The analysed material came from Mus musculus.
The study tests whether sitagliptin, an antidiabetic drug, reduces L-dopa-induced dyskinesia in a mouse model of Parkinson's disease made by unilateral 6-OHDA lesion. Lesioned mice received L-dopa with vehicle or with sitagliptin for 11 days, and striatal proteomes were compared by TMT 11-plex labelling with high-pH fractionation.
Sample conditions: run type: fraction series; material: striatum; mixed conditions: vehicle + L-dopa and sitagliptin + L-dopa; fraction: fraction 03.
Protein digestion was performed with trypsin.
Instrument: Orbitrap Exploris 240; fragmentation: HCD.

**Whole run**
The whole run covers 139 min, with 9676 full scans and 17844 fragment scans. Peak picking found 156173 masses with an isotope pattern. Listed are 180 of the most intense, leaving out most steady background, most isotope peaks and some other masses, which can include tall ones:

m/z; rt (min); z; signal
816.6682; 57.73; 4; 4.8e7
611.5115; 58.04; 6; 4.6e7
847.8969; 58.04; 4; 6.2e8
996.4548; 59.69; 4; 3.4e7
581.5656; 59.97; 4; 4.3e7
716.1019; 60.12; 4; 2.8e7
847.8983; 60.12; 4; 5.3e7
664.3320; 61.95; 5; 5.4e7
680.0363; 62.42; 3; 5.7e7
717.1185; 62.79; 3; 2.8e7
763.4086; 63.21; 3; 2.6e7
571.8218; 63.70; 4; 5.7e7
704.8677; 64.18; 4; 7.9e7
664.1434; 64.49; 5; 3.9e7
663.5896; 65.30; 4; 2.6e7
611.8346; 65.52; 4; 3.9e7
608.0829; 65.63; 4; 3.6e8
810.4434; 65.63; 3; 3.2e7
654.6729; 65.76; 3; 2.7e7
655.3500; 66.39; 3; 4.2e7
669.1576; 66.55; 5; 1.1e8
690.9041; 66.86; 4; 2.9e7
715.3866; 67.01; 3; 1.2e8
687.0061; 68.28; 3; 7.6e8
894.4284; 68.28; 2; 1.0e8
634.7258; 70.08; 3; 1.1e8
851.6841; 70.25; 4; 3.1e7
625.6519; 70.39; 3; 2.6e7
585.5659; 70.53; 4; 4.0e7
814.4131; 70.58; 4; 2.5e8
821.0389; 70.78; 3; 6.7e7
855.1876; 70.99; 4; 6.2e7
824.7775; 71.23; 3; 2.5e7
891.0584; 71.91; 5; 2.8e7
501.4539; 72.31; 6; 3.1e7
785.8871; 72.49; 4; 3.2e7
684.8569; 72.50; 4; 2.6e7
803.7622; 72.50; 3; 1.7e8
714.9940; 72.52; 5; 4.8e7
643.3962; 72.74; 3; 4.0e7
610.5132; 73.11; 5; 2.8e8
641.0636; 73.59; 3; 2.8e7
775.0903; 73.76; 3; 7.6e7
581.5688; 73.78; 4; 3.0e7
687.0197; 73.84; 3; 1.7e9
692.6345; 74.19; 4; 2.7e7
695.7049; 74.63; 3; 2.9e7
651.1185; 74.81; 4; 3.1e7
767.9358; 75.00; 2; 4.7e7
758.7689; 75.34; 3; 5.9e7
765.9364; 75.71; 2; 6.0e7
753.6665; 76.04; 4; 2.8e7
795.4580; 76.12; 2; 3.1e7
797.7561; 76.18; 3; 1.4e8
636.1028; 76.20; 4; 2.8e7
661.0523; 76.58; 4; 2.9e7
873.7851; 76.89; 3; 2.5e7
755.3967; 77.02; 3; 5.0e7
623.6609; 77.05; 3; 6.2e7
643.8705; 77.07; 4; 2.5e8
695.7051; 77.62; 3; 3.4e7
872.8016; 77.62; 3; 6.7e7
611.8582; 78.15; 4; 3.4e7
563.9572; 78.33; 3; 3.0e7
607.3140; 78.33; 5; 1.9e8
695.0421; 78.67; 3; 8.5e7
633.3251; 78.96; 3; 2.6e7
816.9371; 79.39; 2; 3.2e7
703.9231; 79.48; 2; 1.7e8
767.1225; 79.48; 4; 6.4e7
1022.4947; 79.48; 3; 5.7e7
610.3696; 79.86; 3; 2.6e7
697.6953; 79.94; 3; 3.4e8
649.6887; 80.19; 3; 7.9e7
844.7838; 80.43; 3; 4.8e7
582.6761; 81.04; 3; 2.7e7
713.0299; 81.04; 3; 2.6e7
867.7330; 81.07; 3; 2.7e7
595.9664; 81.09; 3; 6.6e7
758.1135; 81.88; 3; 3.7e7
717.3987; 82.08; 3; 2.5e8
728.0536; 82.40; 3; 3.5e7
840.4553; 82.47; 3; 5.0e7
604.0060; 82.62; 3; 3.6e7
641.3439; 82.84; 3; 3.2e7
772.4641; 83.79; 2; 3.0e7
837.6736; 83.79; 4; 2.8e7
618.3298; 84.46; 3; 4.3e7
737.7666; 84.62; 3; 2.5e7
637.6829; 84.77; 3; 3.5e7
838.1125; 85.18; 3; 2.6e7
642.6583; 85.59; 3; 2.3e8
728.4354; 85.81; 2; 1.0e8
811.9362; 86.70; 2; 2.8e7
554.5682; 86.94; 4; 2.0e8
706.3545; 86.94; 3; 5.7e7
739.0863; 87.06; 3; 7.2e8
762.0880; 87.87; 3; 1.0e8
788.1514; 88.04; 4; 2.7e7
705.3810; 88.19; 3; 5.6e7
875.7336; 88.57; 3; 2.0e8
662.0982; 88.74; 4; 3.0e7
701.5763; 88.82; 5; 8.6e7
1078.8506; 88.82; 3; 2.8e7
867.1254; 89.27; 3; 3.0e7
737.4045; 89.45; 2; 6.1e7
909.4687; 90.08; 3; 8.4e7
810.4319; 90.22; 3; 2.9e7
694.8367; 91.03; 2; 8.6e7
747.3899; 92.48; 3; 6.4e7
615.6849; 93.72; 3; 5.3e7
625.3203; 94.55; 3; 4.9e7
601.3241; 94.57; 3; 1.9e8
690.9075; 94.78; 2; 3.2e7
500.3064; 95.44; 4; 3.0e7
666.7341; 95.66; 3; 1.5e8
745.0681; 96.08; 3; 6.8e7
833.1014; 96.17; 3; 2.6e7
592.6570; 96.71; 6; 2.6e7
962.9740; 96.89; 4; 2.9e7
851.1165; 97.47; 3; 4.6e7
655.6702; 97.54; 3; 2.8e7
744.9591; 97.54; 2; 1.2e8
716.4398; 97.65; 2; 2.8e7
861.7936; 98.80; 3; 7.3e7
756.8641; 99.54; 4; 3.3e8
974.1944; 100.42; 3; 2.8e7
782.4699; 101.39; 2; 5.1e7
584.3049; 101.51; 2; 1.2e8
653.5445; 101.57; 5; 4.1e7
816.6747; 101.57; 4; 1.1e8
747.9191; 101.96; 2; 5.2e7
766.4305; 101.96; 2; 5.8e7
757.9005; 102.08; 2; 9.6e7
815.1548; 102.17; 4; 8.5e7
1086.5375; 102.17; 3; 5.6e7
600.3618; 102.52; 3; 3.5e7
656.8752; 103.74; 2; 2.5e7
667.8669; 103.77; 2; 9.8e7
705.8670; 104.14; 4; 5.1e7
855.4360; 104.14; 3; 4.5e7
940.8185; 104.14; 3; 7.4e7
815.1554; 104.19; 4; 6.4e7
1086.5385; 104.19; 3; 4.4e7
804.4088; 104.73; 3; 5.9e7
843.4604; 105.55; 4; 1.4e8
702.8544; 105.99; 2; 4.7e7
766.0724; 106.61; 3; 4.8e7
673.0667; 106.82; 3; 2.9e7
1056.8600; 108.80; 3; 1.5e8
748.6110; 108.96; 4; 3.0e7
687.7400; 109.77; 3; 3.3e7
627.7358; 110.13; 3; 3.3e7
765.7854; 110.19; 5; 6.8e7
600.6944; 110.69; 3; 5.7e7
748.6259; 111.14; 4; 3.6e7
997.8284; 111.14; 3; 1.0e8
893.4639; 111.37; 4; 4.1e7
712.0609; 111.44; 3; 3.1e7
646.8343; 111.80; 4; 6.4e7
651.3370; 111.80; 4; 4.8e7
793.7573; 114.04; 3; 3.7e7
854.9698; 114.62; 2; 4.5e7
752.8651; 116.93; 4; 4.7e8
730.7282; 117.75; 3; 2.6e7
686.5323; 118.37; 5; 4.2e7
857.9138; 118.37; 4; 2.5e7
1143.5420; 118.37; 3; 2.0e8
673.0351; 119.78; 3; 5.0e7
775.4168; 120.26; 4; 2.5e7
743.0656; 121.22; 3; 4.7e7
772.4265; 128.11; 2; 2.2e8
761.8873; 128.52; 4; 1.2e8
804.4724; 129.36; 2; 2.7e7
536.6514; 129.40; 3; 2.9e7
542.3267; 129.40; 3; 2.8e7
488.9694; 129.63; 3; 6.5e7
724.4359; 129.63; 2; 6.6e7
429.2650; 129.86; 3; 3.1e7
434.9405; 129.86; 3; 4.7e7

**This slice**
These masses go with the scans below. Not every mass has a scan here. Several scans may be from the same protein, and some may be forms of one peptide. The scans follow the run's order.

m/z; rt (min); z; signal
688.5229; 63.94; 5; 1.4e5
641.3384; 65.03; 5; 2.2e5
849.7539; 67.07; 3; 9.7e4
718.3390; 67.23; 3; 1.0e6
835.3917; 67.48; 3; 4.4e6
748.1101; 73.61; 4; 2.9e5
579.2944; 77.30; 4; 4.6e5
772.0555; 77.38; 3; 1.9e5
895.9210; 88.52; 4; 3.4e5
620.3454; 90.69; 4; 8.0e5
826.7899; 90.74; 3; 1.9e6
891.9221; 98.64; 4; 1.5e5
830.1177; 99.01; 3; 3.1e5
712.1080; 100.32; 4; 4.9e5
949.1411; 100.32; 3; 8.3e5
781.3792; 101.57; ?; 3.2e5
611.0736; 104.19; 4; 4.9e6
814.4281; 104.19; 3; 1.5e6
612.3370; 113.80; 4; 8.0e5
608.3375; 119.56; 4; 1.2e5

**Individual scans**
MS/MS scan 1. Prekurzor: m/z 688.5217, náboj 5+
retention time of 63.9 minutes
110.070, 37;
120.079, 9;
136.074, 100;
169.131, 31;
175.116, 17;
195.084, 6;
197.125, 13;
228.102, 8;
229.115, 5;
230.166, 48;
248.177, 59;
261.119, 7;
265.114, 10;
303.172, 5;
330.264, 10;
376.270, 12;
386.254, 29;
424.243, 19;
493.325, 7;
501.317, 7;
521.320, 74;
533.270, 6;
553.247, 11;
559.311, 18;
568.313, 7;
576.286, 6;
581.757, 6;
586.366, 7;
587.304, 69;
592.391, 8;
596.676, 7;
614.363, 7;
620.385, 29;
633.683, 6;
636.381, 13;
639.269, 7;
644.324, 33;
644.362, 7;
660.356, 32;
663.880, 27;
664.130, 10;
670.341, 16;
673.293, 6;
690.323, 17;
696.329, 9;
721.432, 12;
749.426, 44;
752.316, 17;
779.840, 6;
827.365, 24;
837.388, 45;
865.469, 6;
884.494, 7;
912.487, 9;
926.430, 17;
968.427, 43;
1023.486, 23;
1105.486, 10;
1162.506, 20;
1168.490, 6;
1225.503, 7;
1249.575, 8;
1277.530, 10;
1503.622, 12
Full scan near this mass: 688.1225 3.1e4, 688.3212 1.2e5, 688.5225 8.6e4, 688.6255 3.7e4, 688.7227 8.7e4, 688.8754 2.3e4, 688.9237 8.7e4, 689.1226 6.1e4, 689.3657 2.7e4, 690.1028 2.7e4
Call: (+229.16)-YK(+229.16)VEYPVMYSTDPEN(+0.98)GHMFNC(+57.02)IQR selected as M+1 - 0.90
Annotation:
y(1): 175.116
y(2): 303.172
y(4): 576.286
y(5): 690.323
y(6): 837.388
y(7): 968.427
y(8): 1105.486
y(8)²⁺: 553.247
y(9): 1162.506
y(9)²⁺: 581.757
y(10): 1277.530
y(10)²⁺: 639.269
y(12): 1503.622
y(12)²⁺: 752.316
y(5)-NH3: 673.293
internal K(+229.16)VE: 586.366
internal K(+229.16)VEY: 749.426
H immonium: 110.070
F immonium: 120.079
Y immonium: 136.074
whole tag: 230.166

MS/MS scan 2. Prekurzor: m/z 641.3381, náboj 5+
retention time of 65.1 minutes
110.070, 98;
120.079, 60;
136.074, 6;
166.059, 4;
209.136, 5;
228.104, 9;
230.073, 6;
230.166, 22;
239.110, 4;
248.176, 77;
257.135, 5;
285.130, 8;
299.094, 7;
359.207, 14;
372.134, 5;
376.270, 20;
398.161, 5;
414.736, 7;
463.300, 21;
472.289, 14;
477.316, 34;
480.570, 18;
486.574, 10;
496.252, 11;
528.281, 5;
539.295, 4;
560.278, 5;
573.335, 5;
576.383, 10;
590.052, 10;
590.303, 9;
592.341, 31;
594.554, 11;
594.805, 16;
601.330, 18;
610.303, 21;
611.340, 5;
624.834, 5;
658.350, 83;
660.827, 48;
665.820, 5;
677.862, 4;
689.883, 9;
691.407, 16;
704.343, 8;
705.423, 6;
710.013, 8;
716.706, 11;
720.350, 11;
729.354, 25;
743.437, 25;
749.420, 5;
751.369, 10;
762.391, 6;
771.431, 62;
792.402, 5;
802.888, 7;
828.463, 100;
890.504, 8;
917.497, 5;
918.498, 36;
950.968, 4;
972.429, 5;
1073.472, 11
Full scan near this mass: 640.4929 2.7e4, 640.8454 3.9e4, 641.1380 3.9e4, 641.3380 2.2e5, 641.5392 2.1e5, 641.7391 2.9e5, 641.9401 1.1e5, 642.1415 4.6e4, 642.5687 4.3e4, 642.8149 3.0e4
Call: none found

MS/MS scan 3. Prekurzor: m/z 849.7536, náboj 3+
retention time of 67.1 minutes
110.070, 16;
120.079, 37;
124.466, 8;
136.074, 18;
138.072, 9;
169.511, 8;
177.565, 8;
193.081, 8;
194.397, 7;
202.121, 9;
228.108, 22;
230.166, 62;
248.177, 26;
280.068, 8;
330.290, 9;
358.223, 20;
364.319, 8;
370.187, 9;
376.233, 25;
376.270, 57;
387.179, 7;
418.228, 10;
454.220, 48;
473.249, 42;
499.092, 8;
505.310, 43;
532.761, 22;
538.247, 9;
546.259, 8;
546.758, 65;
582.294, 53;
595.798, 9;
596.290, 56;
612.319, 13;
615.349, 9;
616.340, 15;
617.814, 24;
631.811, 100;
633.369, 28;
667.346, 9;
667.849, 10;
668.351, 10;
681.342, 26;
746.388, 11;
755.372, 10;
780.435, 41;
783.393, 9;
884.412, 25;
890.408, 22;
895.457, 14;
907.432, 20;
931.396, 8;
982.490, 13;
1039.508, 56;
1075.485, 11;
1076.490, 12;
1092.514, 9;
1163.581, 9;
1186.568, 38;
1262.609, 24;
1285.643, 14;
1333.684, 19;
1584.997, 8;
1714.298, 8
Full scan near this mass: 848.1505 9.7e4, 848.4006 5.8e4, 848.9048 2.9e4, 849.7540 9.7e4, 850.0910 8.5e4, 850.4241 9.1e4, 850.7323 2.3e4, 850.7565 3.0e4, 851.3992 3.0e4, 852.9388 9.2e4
Call: (+229.16)-QN(+0.98)RYDGQVAVFGSDFQEK(+229.16) - 0.98
Annotation:
y(1): 376.270
y(2): 505.310
y(3): 633.369
y(4): 780.435
y(5): 895.457
y(6): 982.490
y(7): 1039.508
y(8): 1186.568
y(9): 1285.643
b(1): 358.223
b(2): 473.249
b(5): 907.432
b(5)²⁺: 454.220
b(7): 1092.514
b(7)²⁺: 546.758
b(8)²⁺: 596.290
b(9): 1262.609
b(9)²⁺: 631.811
b(10)²⁺: 681.342
b(12)²⁺: 783.393
b(14)²⁺: 884.412
y(3)-H2O: 615.349
y(3)-NH3: 616.340
b(3)-NH3: 612.319
b(5)-NH3: 890.408
b(7)-NH3: 1075.485
b(7)-NH3²⁺: 538.247
F immonium: 120.079
Y immonium: 136.074
whole tag: 230.166
b(7)-NH3 13C: 1076.490

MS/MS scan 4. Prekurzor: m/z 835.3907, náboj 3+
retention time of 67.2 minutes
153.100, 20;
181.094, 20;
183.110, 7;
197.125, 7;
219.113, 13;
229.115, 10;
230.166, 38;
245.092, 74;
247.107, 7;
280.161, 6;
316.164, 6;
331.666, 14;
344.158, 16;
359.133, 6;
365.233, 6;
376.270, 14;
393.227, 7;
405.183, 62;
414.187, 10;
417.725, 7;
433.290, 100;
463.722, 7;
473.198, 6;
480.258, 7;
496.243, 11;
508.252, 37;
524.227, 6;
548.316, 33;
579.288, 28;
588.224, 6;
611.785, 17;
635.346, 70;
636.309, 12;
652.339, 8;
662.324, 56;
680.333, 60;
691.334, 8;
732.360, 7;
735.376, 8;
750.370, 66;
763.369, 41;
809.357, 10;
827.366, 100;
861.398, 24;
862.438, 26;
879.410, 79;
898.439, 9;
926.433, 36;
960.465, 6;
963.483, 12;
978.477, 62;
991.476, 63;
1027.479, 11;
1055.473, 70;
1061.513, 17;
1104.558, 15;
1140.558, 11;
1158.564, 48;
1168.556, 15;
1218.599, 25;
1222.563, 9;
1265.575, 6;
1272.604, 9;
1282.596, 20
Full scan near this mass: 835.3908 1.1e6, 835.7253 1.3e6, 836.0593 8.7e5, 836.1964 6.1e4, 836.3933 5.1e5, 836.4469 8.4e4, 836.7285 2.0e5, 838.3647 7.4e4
Call: (+229.16)-YDATM(+15.99)VEINPM(+15.99)VEDSDGK(+229.16) - 0.99
Annotation:
y(1): 376.270
y(2): 433.290
y(3): 548.316
y(4): 635.346
y(5): 750.370
y(6): 879.410
y(7): 978.477
y(9): 1222.563
y(9)²⁺: 611.785
b(1): 393.227
b(2): 508.252
b(3): 579.288
b(4): 680.333
b(5): 827.366
b(6): 926.433
b(7): 1055.473
b(8): 1168.556
b(9): 1282.596
y(5)-H2O: 732.360
y(6)-H2O: 861.398
y(7)-H2O: 960.465
y(8)-CH4SO: 1061.513
y(9)-CH4SO: 1158.564
y(10)-CH4SO: 1272.604
b(4)-H2O: 662.324
b(5)-CH4SO: 763.369
b(5)-H2O: 809.357
b(6)-CH4SO: 862.438
b(7)-CH4SO: 991.476
b(8)-CH4SO: 1104.558
b(9)-CH4SO: 1218.599
b(9)-NH3: 1265.575
a(1): 365.233
a(2): 480.258
a(4): 652.339
a(6): 898.439
a(7): 1027.479
a(8): 1140.558
internal M(+15.99)V-CO: 219.113
internal VE: 229.115
internal PM(+15.99): 245.092
internal M(+15.99)V: 247.107
internal PM(+15.99)V: 344.158
internal NPM(+15.99): 359.133
internal PM(+15.99)VE: 473.198
internal PM(+15.99)VED: 588.224
whole tag: 230.166

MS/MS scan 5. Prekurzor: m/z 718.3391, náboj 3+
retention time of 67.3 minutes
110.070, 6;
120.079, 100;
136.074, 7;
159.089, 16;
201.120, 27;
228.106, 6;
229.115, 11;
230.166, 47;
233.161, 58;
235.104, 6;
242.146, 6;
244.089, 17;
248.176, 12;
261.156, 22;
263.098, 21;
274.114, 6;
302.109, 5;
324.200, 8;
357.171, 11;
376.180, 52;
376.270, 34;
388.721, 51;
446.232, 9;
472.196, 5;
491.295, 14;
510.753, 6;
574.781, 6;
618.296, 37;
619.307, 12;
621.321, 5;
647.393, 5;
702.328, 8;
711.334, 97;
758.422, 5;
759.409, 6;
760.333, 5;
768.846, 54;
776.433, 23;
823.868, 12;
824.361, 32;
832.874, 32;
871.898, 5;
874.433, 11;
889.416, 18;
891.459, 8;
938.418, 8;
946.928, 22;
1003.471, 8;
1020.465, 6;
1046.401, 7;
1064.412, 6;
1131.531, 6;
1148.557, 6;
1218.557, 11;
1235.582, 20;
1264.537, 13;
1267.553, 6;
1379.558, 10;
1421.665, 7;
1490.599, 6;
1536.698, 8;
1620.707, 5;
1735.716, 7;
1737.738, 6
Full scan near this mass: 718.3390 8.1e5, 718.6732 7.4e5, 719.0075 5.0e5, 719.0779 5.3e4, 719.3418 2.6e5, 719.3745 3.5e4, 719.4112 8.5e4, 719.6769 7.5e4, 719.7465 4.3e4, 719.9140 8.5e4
Call: IFDLQDWSQEDERDK(+229.16) - 0.99
Annotation:
y(1): 376.270
y(2): 491.295
y(3): 647.393
y(3)²⁺: 324.200
y(4): 776.433
y(4)²⁺: 388.721
y(5): 891.459
y(5)²⁺: 446.232
y(6)²⁺: 510.753
y(7): 1148.557
y(7)²⁺: 574.781
y(8): 1235.582
y(8)²⁺: 618.296
y(9): 1421.665
y(9)²⁺: 711.334
y(10): 1536.698
y(10)²⁺: 768.846
y(11)²⁺: 832.874
y(12)²⁺: 889.416
y(13)²⁺: 946.928
y(14)²⁺: 1020.465
b(2): 261.156
b(3): 376.180
y(4)-H2O: 758.422
y(4)-NH3: 759.409
y(5)-NH3: 874.433
y(6)-NH3: 1003.471
y(7)-NH3: 1131.531
y(8)-NH3: 1218.557
y(9)-H2O²⁺: 702.328
y(10)-NH3²⁺: 760.333
y(11)-H2O²⁺: 823.868
y(11)-NH3²⁺: 824.361
y(13)-NH3²⁺: 938.418
a(2): 233.161
internal DL-CO: 201.120
internal DL: 229.115
internal FD-CO: 235.104
internal LQ: 242.146
internal QD: 244.089
internal FD: 263.098
internal WS: 274.114
internal DW: 302.109
internal DLQ: 357.171
internal DLQD: 472.196
F immonium: 120.079
W immonium: 159.089
whole tag: 230.166

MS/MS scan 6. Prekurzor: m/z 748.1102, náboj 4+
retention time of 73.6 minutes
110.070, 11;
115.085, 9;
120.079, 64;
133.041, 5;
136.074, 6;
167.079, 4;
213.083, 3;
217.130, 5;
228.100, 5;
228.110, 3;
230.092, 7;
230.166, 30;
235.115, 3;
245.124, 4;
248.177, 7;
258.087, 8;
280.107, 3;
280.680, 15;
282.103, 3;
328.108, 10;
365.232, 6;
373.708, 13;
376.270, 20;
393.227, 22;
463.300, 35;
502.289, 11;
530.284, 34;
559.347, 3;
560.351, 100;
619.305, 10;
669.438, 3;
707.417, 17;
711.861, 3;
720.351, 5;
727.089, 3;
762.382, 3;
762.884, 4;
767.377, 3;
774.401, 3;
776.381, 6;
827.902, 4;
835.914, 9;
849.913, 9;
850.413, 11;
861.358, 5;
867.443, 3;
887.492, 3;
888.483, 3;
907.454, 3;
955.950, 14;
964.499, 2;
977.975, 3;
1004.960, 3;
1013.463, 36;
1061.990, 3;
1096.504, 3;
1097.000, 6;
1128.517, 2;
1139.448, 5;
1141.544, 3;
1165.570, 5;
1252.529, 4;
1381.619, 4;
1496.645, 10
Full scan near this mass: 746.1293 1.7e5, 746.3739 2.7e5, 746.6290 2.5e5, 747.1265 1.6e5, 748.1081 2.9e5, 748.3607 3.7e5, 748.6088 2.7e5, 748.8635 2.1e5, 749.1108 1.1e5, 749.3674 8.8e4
Call: (+229.16)-YHPFLYDRETFPDDPC(+57.02)FPSK(+229.16) - 0.99
Annotation:
y(1): 376.270
y(2): 463.300
y(3): 560.351
y(3)²⁺: 280.680
y(4): 707.417
y(5): 867.443
y(6): 964.499
b(1): 393.227
b(2): 530.284
b(4): 774.401
b(7): 1165.570
b(10)²⁺: 776.381
b(11)²⁺: 849.913
b(13)²⁺: 955.950
b(14)²⁺: 1013.463
b(15)²⁺: 1061.990
y(5)-NH3: 850.413
b(10)-H2O²⁺: 767.377
b(14)-NH3²⁺: 1004.960
a(1): 365.232
a(2): 502.289
internal PD: 213.083
internal PF-CO: 217.130
internal PC(+57.02)-CO: 230.092
internal HP: 235.115
internal PF: 245.124
internal PC(+57.02): 258.087
internal PDD: 328.108
H immonium: 110.070
F immonium: 120.079
C(cam) immonium: 133.041
Y immonium: 136.074
whole tag: 230.166

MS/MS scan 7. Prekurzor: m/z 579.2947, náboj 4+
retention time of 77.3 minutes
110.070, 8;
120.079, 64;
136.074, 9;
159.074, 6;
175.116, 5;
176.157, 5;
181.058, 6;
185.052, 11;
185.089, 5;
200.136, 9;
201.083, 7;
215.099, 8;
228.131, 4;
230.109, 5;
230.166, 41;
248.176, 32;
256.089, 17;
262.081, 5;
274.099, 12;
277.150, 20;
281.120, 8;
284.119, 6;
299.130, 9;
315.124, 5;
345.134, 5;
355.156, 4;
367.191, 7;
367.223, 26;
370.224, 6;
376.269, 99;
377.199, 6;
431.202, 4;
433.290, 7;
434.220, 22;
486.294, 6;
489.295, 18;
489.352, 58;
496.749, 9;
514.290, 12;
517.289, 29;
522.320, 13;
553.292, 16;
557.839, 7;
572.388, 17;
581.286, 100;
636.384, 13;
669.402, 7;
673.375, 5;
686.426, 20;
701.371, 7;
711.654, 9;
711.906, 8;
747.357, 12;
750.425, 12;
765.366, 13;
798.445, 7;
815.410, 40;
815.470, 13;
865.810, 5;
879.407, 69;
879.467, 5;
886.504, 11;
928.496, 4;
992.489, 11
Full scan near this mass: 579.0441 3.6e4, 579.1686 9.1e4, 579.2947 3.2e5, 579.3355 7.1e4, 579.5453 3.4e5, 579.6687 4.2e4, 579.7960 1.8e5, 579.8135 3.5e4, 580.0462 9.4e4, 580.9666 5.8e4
Call: (+229.16)-M(+15.99)GFPSNIVDSAAENM(+15.99)IK(+229.16) - 0.99
Annotation:
y(1): 376.269
y(2): 489.352
y(3): 636.384
y(4): 750.425
y(5): 879.467
b(1): 377.199
b(2): 434.220
b(3): 581.286
b(5): 765.366
b(6): 879.407
b(7): 992.489
y(3)-CH4SO: 572.388
y(4)-CH4SO: 686.426
y(5)-CH4SO: 815.470
y(6)-CH4SO: 886.504
b(2)-CH4SO: 370.224
b(3)-CH4SO: 517.289
b(5)-CH4SO: 701.371
b(5)-H2O: 747.357
b(6)-CH4SO: 815.410
b(7)-CH4SO: 928.496
a(3): 553.292
internal SA: 159.074
internal PS: 185.089
internal NI-CO: 200.136
internal AE: 201.083
internal VD: 215.099
internal NI: 228.131
internal SAA: 230.109
internal DSA-H2O: 256.089
internal NM(+15.99): 262.081
internal DSA: 274.099
internal PSN-H2O: 281.120
internal PSN: 299.130
internal AEN: 315.124
internal DSAA: 345.134
F immonium: 120.079
whole tag: 230.166

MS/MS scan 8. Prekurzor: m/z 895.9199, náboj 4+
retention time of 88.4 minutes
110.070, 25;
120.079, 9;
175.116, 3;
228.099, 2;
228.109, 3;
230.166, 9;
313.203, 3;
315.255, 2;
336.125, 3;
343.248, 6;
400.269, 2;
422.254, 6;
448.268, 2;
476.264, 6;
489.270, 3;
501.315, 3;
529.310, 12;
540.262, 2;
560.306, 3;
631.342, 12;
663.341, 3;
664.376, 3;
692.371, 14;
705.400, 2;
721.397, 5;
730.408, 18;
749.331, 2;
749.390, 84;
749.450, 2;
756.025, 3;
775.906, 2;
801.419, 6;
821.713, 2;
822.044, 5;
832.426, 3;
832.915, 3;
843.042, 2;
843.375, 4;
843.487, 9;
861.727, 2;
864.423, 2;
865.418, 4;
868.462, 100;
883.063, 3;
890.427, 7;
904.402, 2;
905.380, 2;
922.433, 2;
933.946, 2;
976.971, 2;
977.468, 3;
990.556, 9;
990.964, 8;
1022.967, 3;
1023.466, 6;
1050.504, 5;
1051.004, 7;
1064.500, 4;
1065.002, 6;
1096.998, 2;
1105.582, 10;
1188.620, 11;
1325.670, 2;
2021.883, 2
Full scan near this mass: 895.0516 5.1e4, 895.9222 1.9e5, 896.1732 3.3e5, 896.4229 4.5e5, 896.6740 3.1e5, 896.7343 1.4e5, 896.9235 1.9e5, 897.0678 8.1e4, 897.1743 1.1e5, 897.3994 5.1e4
Call: (+229.16)-M(+15.99)YPIDFEK(+229.16)DDDSNFHM(+15.99)DFIVAASNLR - 0.90
Annotation:
y(1): 175.116
y(4): 489.270
y(5): 560.306
y(6): 631.342
y(7): 730.408
y(8): 843.487
y(8)²⁺: 422.254
y(9): 990.556
y(10): 1105.582
b(2): 540.262
b(5): 865.418
b(11)²⁺: 922.433
b(13)²⁺: 1022.967
y(11)-CH4SO: 1188.620
y(12)-CH4SO: 1325.670
b(2)-CH4SO: 476.264
b(5)-CH4SO: 801.419
internal DFEK(+229.16): 749.390
H immonium: 110.070
F immonium: 120.079
whole tag: 230.166
b(13)²⁺ 13C: 1023.466

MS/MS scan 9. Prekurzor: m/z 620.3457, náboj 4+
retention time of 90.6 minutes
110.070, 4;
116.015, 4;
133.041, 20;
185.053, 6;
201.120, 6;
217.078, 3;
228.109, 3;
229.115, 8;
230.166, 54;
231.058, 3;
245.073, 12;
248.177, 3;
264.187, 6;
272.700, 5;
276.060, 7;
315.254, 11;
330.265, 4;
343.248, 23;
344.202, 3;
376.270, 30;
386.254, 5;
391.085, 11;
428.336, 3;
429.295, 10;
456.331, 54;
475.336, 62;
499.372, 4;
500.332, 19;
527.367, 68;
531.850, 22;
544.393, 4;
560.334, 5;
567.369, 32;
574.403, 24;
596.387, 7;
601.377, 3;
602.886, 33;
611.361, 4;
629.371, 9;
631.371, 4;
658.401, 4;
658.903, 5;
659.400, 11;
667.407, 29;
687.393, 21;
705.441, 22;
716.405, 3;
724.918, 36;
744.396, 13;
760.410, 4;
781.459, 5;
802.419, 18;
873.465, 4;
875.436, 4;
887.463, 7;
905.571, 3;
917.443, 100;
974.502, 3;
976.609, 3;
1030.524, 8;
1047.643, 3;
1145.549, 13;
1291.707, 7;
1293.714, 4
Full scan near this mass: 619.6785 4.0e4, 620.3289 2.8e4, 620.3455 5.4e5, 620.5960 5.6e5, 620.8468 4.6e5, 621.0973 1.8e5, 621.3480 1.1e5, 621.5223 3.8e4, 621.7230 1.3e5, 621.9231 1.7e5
Call: (+229.16)-ILAC(+57.02)DDLDEAAK(+229.16)MVVK(+229.16) - 0.99
Annotation:
y(1): 376.270
y(2): 475.336
y(3): 574.403
y(4): 705.441
y(5)²⁺: 531.850
y(6)²⁺: 567.369
y(7)²⁺: 602.886
y(8)²⁺: 667.407
y(9)²⁺: 724.918
y(10)²⁺: 781.459
b(1): 343.248
b(2): 456.331
b(3): 527.367
b(4): 687.393
b(5): 802.419
b(6): 917.443
b(7): 1030.524
b(8): 1145.549
b(12)²⁺: 887.463
y(8)-H2O²⁺: 658.401
y(9)-NH3²⁺: 716.405
a(1): 315.254
a(2): 428.336
a(3): 499.372
a(4): 659.400
internal DL-CO: 201.120
internal DE-CO: 217.078
internal DL: 229.115
internal DD: 231.058
internal DE: 245.073
internal C(+57.02)D: 276.060
internal C(+57.02)DD: 391.085
internal AK(+229.16): 429.295
internal AAK(+229.16): 500.332
internal AK(+229.16)M: 560.334
internal EAAK(+229.16): 629.371
internal AAK(+229.16)M: 631.371
C(cam) immonium: 133.041
whole tag: 230.166
y(8)-H2O²⁺ 13C: 658.903

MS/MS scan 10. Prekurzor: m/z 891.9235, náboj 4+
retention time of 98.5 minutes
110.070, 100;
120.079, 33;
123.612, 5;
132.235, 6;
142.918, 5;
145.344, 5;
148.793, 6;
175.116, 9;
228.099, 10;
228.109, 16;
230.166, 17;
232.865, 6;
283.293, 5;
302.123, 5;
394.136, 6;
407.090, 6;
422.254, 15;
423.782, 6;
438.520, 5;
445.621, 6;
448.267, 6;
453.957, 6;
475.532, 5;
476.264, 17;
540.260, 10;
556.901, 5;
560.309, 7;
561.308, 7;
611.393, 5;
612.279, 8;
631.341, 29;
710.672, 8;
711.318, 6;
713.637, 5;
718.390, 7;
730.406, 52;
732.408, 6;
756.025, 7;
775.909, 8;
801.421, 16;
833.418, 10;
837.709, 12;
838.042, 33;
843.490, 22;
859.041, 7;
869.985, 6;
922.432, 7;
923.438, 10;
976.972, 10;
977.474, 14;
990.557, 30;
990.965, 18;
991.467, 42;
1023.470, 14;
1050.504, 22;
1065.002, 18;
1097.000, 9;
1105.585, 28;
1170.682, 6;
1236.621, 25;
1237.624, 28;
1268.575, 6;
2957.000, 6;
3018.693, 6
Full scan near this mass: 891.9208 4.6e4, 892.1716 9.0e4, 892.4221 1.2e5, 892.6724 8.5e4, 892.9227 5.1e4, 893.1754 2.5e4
Against scan 8, this peptide measures about 15.99 Da lighter. Shared peaks include that scan's y(1), y(5), y(6), y(7), y(8), y(8)²⁺, y(9) and y(10).
Call: (+229.16)-M(+15.99)YPIDFEK(+229.16)DDDSNFHMDFIVAASNLR - 0.90
Annotation:
y(1): 175.116
y(5): 560.309
y(6): 631.341
y(7): 730.406
y(8): 843.490
y(8)²⁺: 422.254
y(9): 990.557
y(10): 1105.585
y(11): 1236.621
b(2): 540.260
b(11)²⁺: 922.432
b(17)³⁺: 859.041
y(20)-NH3²⁺: 1268.575
b(2)-CH4SO: 476.264
b(5)-CH4SO: 801.421
internal MDF: 394.136
H immonium: 110.070
F immonium: 120.079
whole tag: 230.166
y(11) 13C: 1237.624

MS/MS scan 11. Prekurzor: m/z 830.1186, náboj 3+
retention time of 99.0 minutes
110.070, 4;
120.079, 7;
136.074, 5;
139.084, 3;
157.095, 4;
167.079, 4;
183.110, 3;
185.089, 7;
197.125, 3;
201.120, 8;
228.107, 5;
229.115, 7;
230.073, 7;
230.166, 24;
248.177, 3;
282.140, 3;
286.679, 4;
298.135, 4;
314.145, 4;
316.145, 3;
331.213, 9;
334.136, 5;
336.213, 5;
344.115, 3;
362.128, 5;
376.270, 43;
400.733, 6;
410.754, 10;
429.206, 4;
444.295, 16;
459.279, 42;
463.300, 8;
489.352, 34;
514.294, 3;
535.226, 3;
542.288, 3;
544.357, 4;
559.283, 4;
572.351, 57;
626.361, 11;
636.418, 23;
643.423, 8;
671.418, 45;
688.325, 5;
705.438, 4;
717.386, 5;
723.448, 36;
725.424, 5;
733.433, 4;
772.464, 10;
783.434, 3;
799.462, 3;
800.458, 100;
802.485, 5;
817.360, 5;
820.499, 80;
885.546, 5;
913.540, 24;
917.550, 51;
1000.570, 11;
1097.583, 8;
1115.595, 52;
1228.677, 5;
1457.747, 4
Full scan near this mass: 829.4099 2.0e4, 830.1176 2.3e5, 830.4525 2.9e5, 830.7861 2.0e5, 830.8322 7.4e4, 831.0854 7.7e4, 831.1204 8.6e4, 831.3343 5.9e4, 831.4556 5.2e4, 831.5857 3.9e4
Call: (+229.16)-TLQVEISDINDNPPSFLK(+229.16) - 0.99
Annotation:
y(1): 376.270
y(2): 489.352
y(3): 636.418
y(4): 723.448
y(5): 820.499
y(5)²⁺: 410.754
y(6): 917.550
y(6)²⁺: 459.279
b(1): 331.213
b(2): 444.295
b(3): 572.351
b(4): 671.418
b(5): 800.458
b(6): 913.540
b(7): 1000.570
b(8): 1115.595
b(9): 1228.677
b(11): 1457.747
y(4)-H2O: 705.438
y(5)-H2O: 802.485
b(5)-NH3: 783.434
b(8)-H2O: 1097.583
a(3): 544.357
a(4): 643.423
a(5): 772.464
a(6): 885.546
internal PS-CO: 157.095
internal PS-H2O: 167.079
internal IS-H2O: 183.110
internal PS: 185.089
internal IS: 201.120
internal VE: 229.115
internal ND: 230.073
internal PPS: 282.140
internal ISD-H2O: 298.135
internal ISD: 316.145
internal NDN: 344.115
internal PPSF: 429.206
internal PPSFL: 542.288
F immonium: 120.079
whole tag: 230.166

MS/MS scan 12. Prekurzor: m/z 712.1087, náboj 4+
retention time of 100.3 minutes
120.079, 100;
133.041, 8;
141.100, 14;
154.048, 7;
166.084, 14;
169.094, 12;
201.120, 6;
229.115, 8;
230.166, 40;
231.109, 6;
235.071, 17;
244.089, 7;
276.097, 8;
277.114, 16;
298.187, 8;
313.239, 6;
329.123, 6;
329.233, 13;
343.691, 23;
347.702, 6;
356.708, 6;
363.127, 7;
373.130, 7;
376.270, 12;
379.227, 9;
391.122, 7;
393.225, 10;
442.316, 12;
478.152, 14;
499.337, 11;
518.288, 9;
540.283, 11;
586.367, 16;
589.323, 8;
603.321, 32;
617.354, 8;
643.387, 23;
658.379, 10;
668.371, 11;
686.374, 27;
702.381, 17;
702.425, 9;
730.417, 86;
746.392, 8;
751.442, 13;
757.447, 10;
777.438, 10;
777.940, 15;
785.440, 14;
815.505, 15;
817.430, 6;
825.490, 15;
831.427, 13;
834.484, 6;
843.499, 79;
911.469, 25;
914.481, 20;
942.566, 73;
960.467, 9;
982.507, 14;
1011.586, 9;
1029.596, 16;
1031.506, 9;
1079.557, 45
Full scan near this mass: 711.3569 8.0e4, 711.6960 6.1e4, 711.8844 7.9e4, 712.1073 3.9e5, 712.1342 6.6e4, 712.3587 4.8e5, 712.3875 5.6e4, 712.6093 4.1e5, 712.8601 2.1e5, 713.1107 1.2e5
Call: (+229.16)-VLGSGSLVSM(+15.99)QDEAFPAC(+57.02)K(+229.16)VEF - 0.99
Annotation:
y(1): 166.084
y(4): 751.442
y(5): 911.469
y(6): 982.507
y(7): 1079.557
y(7)²⁺: 540.283
b(1): 329.233
b(2): 442.316
b(3): 499.337
b(4): 586.367
b(5): 643.387
b(6): 730.417
b(7): 843.499
b(8): 942.566
b(9): 1029.596
y(2)-H2O: 277.114
b(7)-H2O: 825.490
b(9)-H2O: 1011.586
a(6): 702.425
a(7): 815.505
internal PA-CO: 141.100
internal PA: 169.094
internal SL: 201.120
internal VE: 229.115
internal SM(+15.99): 235.071
internal QD: 244.089
internal M(+15.99)Q: 276.097
internal PAC(+57.02): 329.123
internal SM(+15.99)Q: 363.127
internal QDE: 373.130
internal M(+15.99)QD: 391.122
internal SM(+15.99)QD: 478.152
internal C(+57.02)K(+229.16): 518.288
internal AC(+57.02)K(+229.16): 589.323
internal C(+57.02)K(+229.16)V: 617.354
internal PAC(+57.02)K(+229.16): 686.374
internal C(+57.02)K(+229.16)VE: 746.392
internal PAC(+57.02)K(+229.16)V: 785.440
internal PAC(+57.02)K(+229.16)VE: 914.481
F immonium: 120.079
C(cam) immonium: 133.041
whole tag: 230.166

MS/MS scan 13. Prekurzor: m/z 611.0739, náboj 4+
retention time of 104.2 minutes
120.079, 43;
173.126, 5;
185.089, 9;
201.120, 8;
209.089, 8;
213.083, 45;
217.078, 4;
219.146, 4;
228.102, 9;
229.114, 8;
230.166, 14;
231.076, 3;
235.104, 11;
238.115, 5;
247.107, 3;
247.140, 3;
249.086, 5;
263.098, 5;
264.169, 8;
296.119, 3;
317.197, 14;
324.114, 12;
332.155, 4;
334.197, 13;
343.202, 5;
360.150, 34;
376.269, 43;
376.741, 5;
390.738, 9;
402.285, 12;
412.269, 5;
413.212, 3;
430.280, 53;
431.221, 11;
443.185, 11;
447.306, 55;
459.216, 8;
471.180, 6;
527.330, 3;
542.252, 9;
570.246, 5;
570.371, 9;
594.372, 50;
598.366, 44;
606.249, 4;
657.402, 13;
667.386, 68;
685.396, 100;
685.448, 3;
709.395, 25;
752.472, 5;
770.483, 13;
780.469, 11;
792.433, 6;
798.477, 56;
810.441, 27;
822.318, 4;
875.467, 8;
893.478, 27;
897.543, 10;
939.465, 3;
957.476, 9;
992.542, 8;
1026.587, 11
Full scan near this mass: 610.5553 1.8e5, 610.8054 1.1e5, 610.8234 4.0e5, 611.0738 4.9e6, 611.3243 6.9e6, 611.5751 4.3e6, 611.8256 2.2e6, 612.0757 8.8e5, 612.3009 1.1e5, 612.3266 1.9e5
Call: (+229.16)-SLPASLVEPDFVM(+15.99)TDFAK(+229.16) - 0.99
Annotation:
y(1): 376.269
y(2): 447.306
y(3): 594.372
y(4): 709.395
y(5): 810.441
y(6): 957.476
b(1): 317.197
b(2): 430.280
b(3): 527.330
b(4): 598.366
b(5): 685.396
b(6): 798.477
b(7): 897.543
b(8): 1026.587
y(5)-H2O: 792.433
y(6)-CH4SO: 893.478
y(6)-H2O: 939.465
y(7)-CH4SO: 992.542
b(2)-H2O: 412.269
b(5)-H2O: 667.386
b(6)-H2O: 780.469
a(2): 402.285
a(4): 570.371
a(5): 657.402
a(6): 770.483
internal SL-CO: 173.126
internal PD-CO: 185.089
internal SL: 201.120
internal PD: 213.083
internal TD: 217.078
internal FV-CO: 219.146
internal VE: 229.114
internal M(+15.99)T-H2O: 231.076
internal DF-CO: 235.104
internal VM(+15.99): 247.107
internal FV: 247.140
internal M(+15.99)T: 249.086
internal DF: 263.098
internal PDF: 360.150
internal PDFV: 459.216
internal PDFVM(+15.99): 606.249
F immonium: 120.079
whole tag: 230.166

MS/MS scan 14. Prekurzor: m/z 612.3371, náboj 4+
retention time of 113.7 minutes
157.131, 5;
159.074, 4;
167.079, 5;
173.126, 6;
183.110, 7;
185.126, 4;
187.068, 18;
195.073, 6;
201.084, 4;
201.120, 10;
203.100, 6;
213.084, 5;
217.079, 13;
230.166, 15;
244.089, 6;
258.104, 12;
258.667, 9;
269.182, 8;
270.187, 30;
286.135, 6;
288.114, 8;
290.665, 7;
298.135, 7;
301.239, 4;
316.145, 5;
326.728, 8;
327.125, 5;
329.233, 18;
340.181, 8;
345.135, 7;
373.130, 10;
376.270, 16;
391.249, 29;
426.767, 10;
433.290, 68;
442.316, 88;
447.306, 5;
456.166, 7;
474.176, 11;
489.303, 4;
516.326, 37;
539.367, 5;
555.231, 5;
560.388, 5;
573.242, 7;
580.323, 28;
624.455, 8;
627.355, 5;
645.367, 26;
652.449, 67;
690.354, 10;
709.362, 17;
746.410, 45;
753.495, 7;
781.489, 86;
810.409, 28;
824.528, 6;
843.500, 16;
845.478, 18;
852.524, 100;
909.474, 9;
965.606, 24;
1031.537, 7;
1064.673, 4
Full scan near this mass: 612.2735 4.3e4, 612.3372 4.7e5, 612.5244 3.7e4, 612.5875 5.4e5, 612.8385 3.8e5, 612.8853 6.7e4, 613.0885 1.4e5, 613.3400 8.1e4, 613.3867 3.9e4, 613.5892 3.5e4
Call: (+229.16)-VLPLEALVTDAGEVTEM(+15.99)GK(+229.16) - 0.99
Annotation:
y(1): 376.270
y(2): 433.290
y(3): 580.323
y(3)²⁺: 290.665
y(4): 709.362
y(5): 810.409
y(6): 909.474
b(1): 329.233
b(2): 442.316
b(3): 539.367
b(4): 652.449
b(5): 781.489
b(6): 852.524
b(7): 965.606
b(8): 1064.673
y(3)-CH4SO: 516.326
y(3)-CH4SO²⁺: 258.667
y(4)-CH4SO: 645.367
y(5)-CH4SO: 746.410
y(6)-CH4SO: 845.478
y(8)-CH4SO: 1031.537
a(1): 301.239
a(4): 624.455
a(5): 753.495
a(6): 824.528
internal AL-CO: 157.131
internal DA-CO: 159.074
internal VT-CO: 173.126
internal VT-H2O: 183.110
internal AL: 185.126
internal DA: 187.068
internal EA: 201.084
internal VT: 201.120
internal TD: 217.079
internal DAG: 244.089
internal AGE: 258.104
internal GEV: 286.135
internal TDA: 288.114
internal VTD-H2O: 298.135
internal VTD: 316.145
internal PLE: 340.181
internal TDAG: 345.135
internal DAGE: 373.130
whole tag: 230.166

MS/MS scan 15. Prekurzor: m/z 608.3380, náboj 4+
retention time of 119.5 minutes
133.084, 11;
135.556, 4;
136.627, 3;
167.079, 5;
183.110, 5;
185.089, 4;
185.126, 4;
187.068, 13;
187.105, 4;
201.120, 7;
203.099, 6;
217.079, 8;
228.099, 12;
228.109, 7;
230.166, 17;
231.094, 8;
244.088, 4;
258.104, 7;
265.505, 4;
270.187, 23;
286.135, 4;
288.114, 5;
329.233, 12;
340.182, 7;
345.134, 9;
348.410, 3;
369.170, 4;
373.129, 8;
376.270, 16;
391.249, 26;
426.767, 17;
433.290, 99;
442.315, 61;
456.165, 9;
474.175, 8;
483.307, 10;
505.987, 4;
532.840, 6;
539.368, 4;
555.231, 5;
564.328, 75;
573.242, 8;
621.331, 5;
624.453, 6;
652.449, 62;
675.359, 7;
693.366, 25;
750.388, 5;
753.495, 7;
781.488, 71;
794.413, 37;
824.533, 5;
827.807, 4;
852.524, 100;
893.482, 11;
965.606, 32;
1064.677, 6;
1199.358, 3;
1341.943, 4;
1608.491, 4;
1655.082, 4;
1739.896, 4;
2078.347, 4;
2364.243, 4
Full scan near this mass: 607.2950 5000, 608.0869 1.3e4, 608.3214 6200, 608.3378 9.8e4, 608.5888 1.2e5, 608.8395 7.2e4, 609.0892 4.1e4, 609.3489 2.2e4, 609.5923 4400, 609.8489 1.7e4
Against scan 14, the neutral mass is about 16.00 Da lighter. The peaks in common include that scan's b(3), b(4), b(5), b(6), b(7), b(8), y(1) and y(2). Shifted by that mass: scan 14's y(3) to 564.328, y(4) to 693.366, y(5) to 794.413, y(6) to 893.482.
Call: (+229.16)-VLPLEALVTDAGEVTEMGK(+229.16) - 0.99
Annotation:
y(1): 376.270
y(2): 433.290
y(3): 564.328
y(4): 693.366
y(5): 794.413
y(6): 893.482
b(1): 329.233
b(2): 442.315
b(3): 539.368
b(4): 652.449
b(5): 781.488
b(6): 852.524
b(7): 965.606
b(8): 1064.677
y(4)-H2O: 675.359
a(4): 624.453
a(5): 753.495
a(6): 824.533
internal VT-H2O: 183.110
internal AL: 185.126
internal DA: 187.068
internal VT: 201.120
internal TE-CO: 203.099
internal TD: 217.079
internal TE: 231.094
internal DAG: 244.088
internal AGE: 258.104
internal GEV: 286.135
internal TDA: 288.114
internal PLE: 340.182
internal TDAG: 345.134
internal DAGE: 373.129
whole tag: 230.166

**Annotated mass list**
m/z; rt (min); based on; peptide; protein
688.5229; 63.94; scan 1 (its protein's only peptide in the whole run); (+229.16)-YK(+229.16)VEYPVMYSTDPEN(+0.98)GHMFNC(+57.02)IQR selected as M+1; Mgst3 (rests on one peptide)
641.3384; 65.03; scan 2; unknown; -
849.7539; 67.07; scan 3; (+229.16)-QN(+0.98)RYDGQVAVFGSDFQEK(+229.16); Uba1
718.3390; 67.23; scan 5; IFDLQDWSQEDERDK(+229.16); Sucla2
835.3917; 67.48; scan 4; (+229.16)-YDATM(+15.99)VEINPM(+15.99)VEDSDGK(+229.16); Sucla2
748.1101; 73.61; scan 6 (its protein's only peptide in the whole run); (+229.16)-YHPFLYDRETFPDDPC(+57.02)FPSK(+229.16); Smchd1 (rests on one peptide)
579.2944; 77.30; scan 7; (+229.16)-M(+15.99)GFPSNIVDSAAENM(+15.99)IK(+229.16); Sucla2
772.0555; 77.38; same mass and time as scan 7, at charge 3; (+229.16)-M(+15.99)GFPSNIVDSAAENM(+15.99)IK(+229.16); Sucla2
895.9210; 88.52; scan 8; (+229.16)-M(+15.99)YPIDFEK(+229.16)DDDSNFHM(+15.99)DFIVAASNLR; Uba1 (or a close relative)
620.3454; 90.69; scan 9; (+229.16)-ILAC(+57.02)DDLDEAAK(+229.16)MVVK(+229.16); Sucla2
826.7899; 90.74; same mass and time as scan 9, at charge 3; (+229.16)-ILAC(+57.02)DDLDEAAK(+229.16)MVVK(+229.16); Sucla2
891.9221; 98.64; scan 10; (+229.16)-M(+15.99)YPIDFEK(+229.16)DDDSNFHMDFIVAASNLR; Uba1 (or a close relative)
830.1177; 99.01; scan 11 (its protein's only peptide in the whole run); (+229.16)-TLQVEISDINDNPPSFLK(+229.16); Pcdhac2 (rests on one peptide)
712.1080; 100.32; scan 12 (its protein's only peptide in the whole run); (+229.16)-VLGSGSLVSM(+15.99)QDEAFPAC(+57.02)K(+229.16)VEF; Map1s (rests on one peptide)
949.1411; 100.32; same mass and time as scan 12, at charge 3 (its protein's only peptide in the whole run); (+229.16)-VLGSGSLVSM(+15.99)QDEAFPAC(+57.02)K(+229.16)VEF; Map1s (rests on one peptide)
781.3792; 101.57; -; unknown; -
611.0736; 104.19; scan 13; (+229.16)-SLPASLVEPDFVM(+15.99)TDFAK(+229.16); Uba1
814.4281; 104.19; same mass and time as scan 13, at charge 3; (+229.16)-SLPASLVEPDFVM(+15.99)TDFAK(+229.16); Uba1
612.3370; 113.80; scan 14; (+229.16)-VLPLEALVTDAGEVTEM(+15.99)GK(+229.16); Gcn1
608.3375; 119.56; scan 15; (+229.16)-VLPLEALVTDAGEVTEMGK(+229.16); Gcn1

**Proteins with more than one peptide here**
- Scans 3, 8, 10 and 13: 3 peptides of Ubiquitin-like modifier-activating enzyme 1 (Uba1, Q02053). These scans cover residues 305-322, 448-465 and 844-869 of its 1058 residues. 1 of the peptides could also come from a close relative.
- Scans 4, 5, 7 and 9: 4 peptides of Succinate--CoA ligase [ADP-forming] subunit beta, mitochondrial (Sucla2, Q9Z2I9). These scans cover residues 226-242, 250-267, 288-302 and 427-442 of its 463 residues.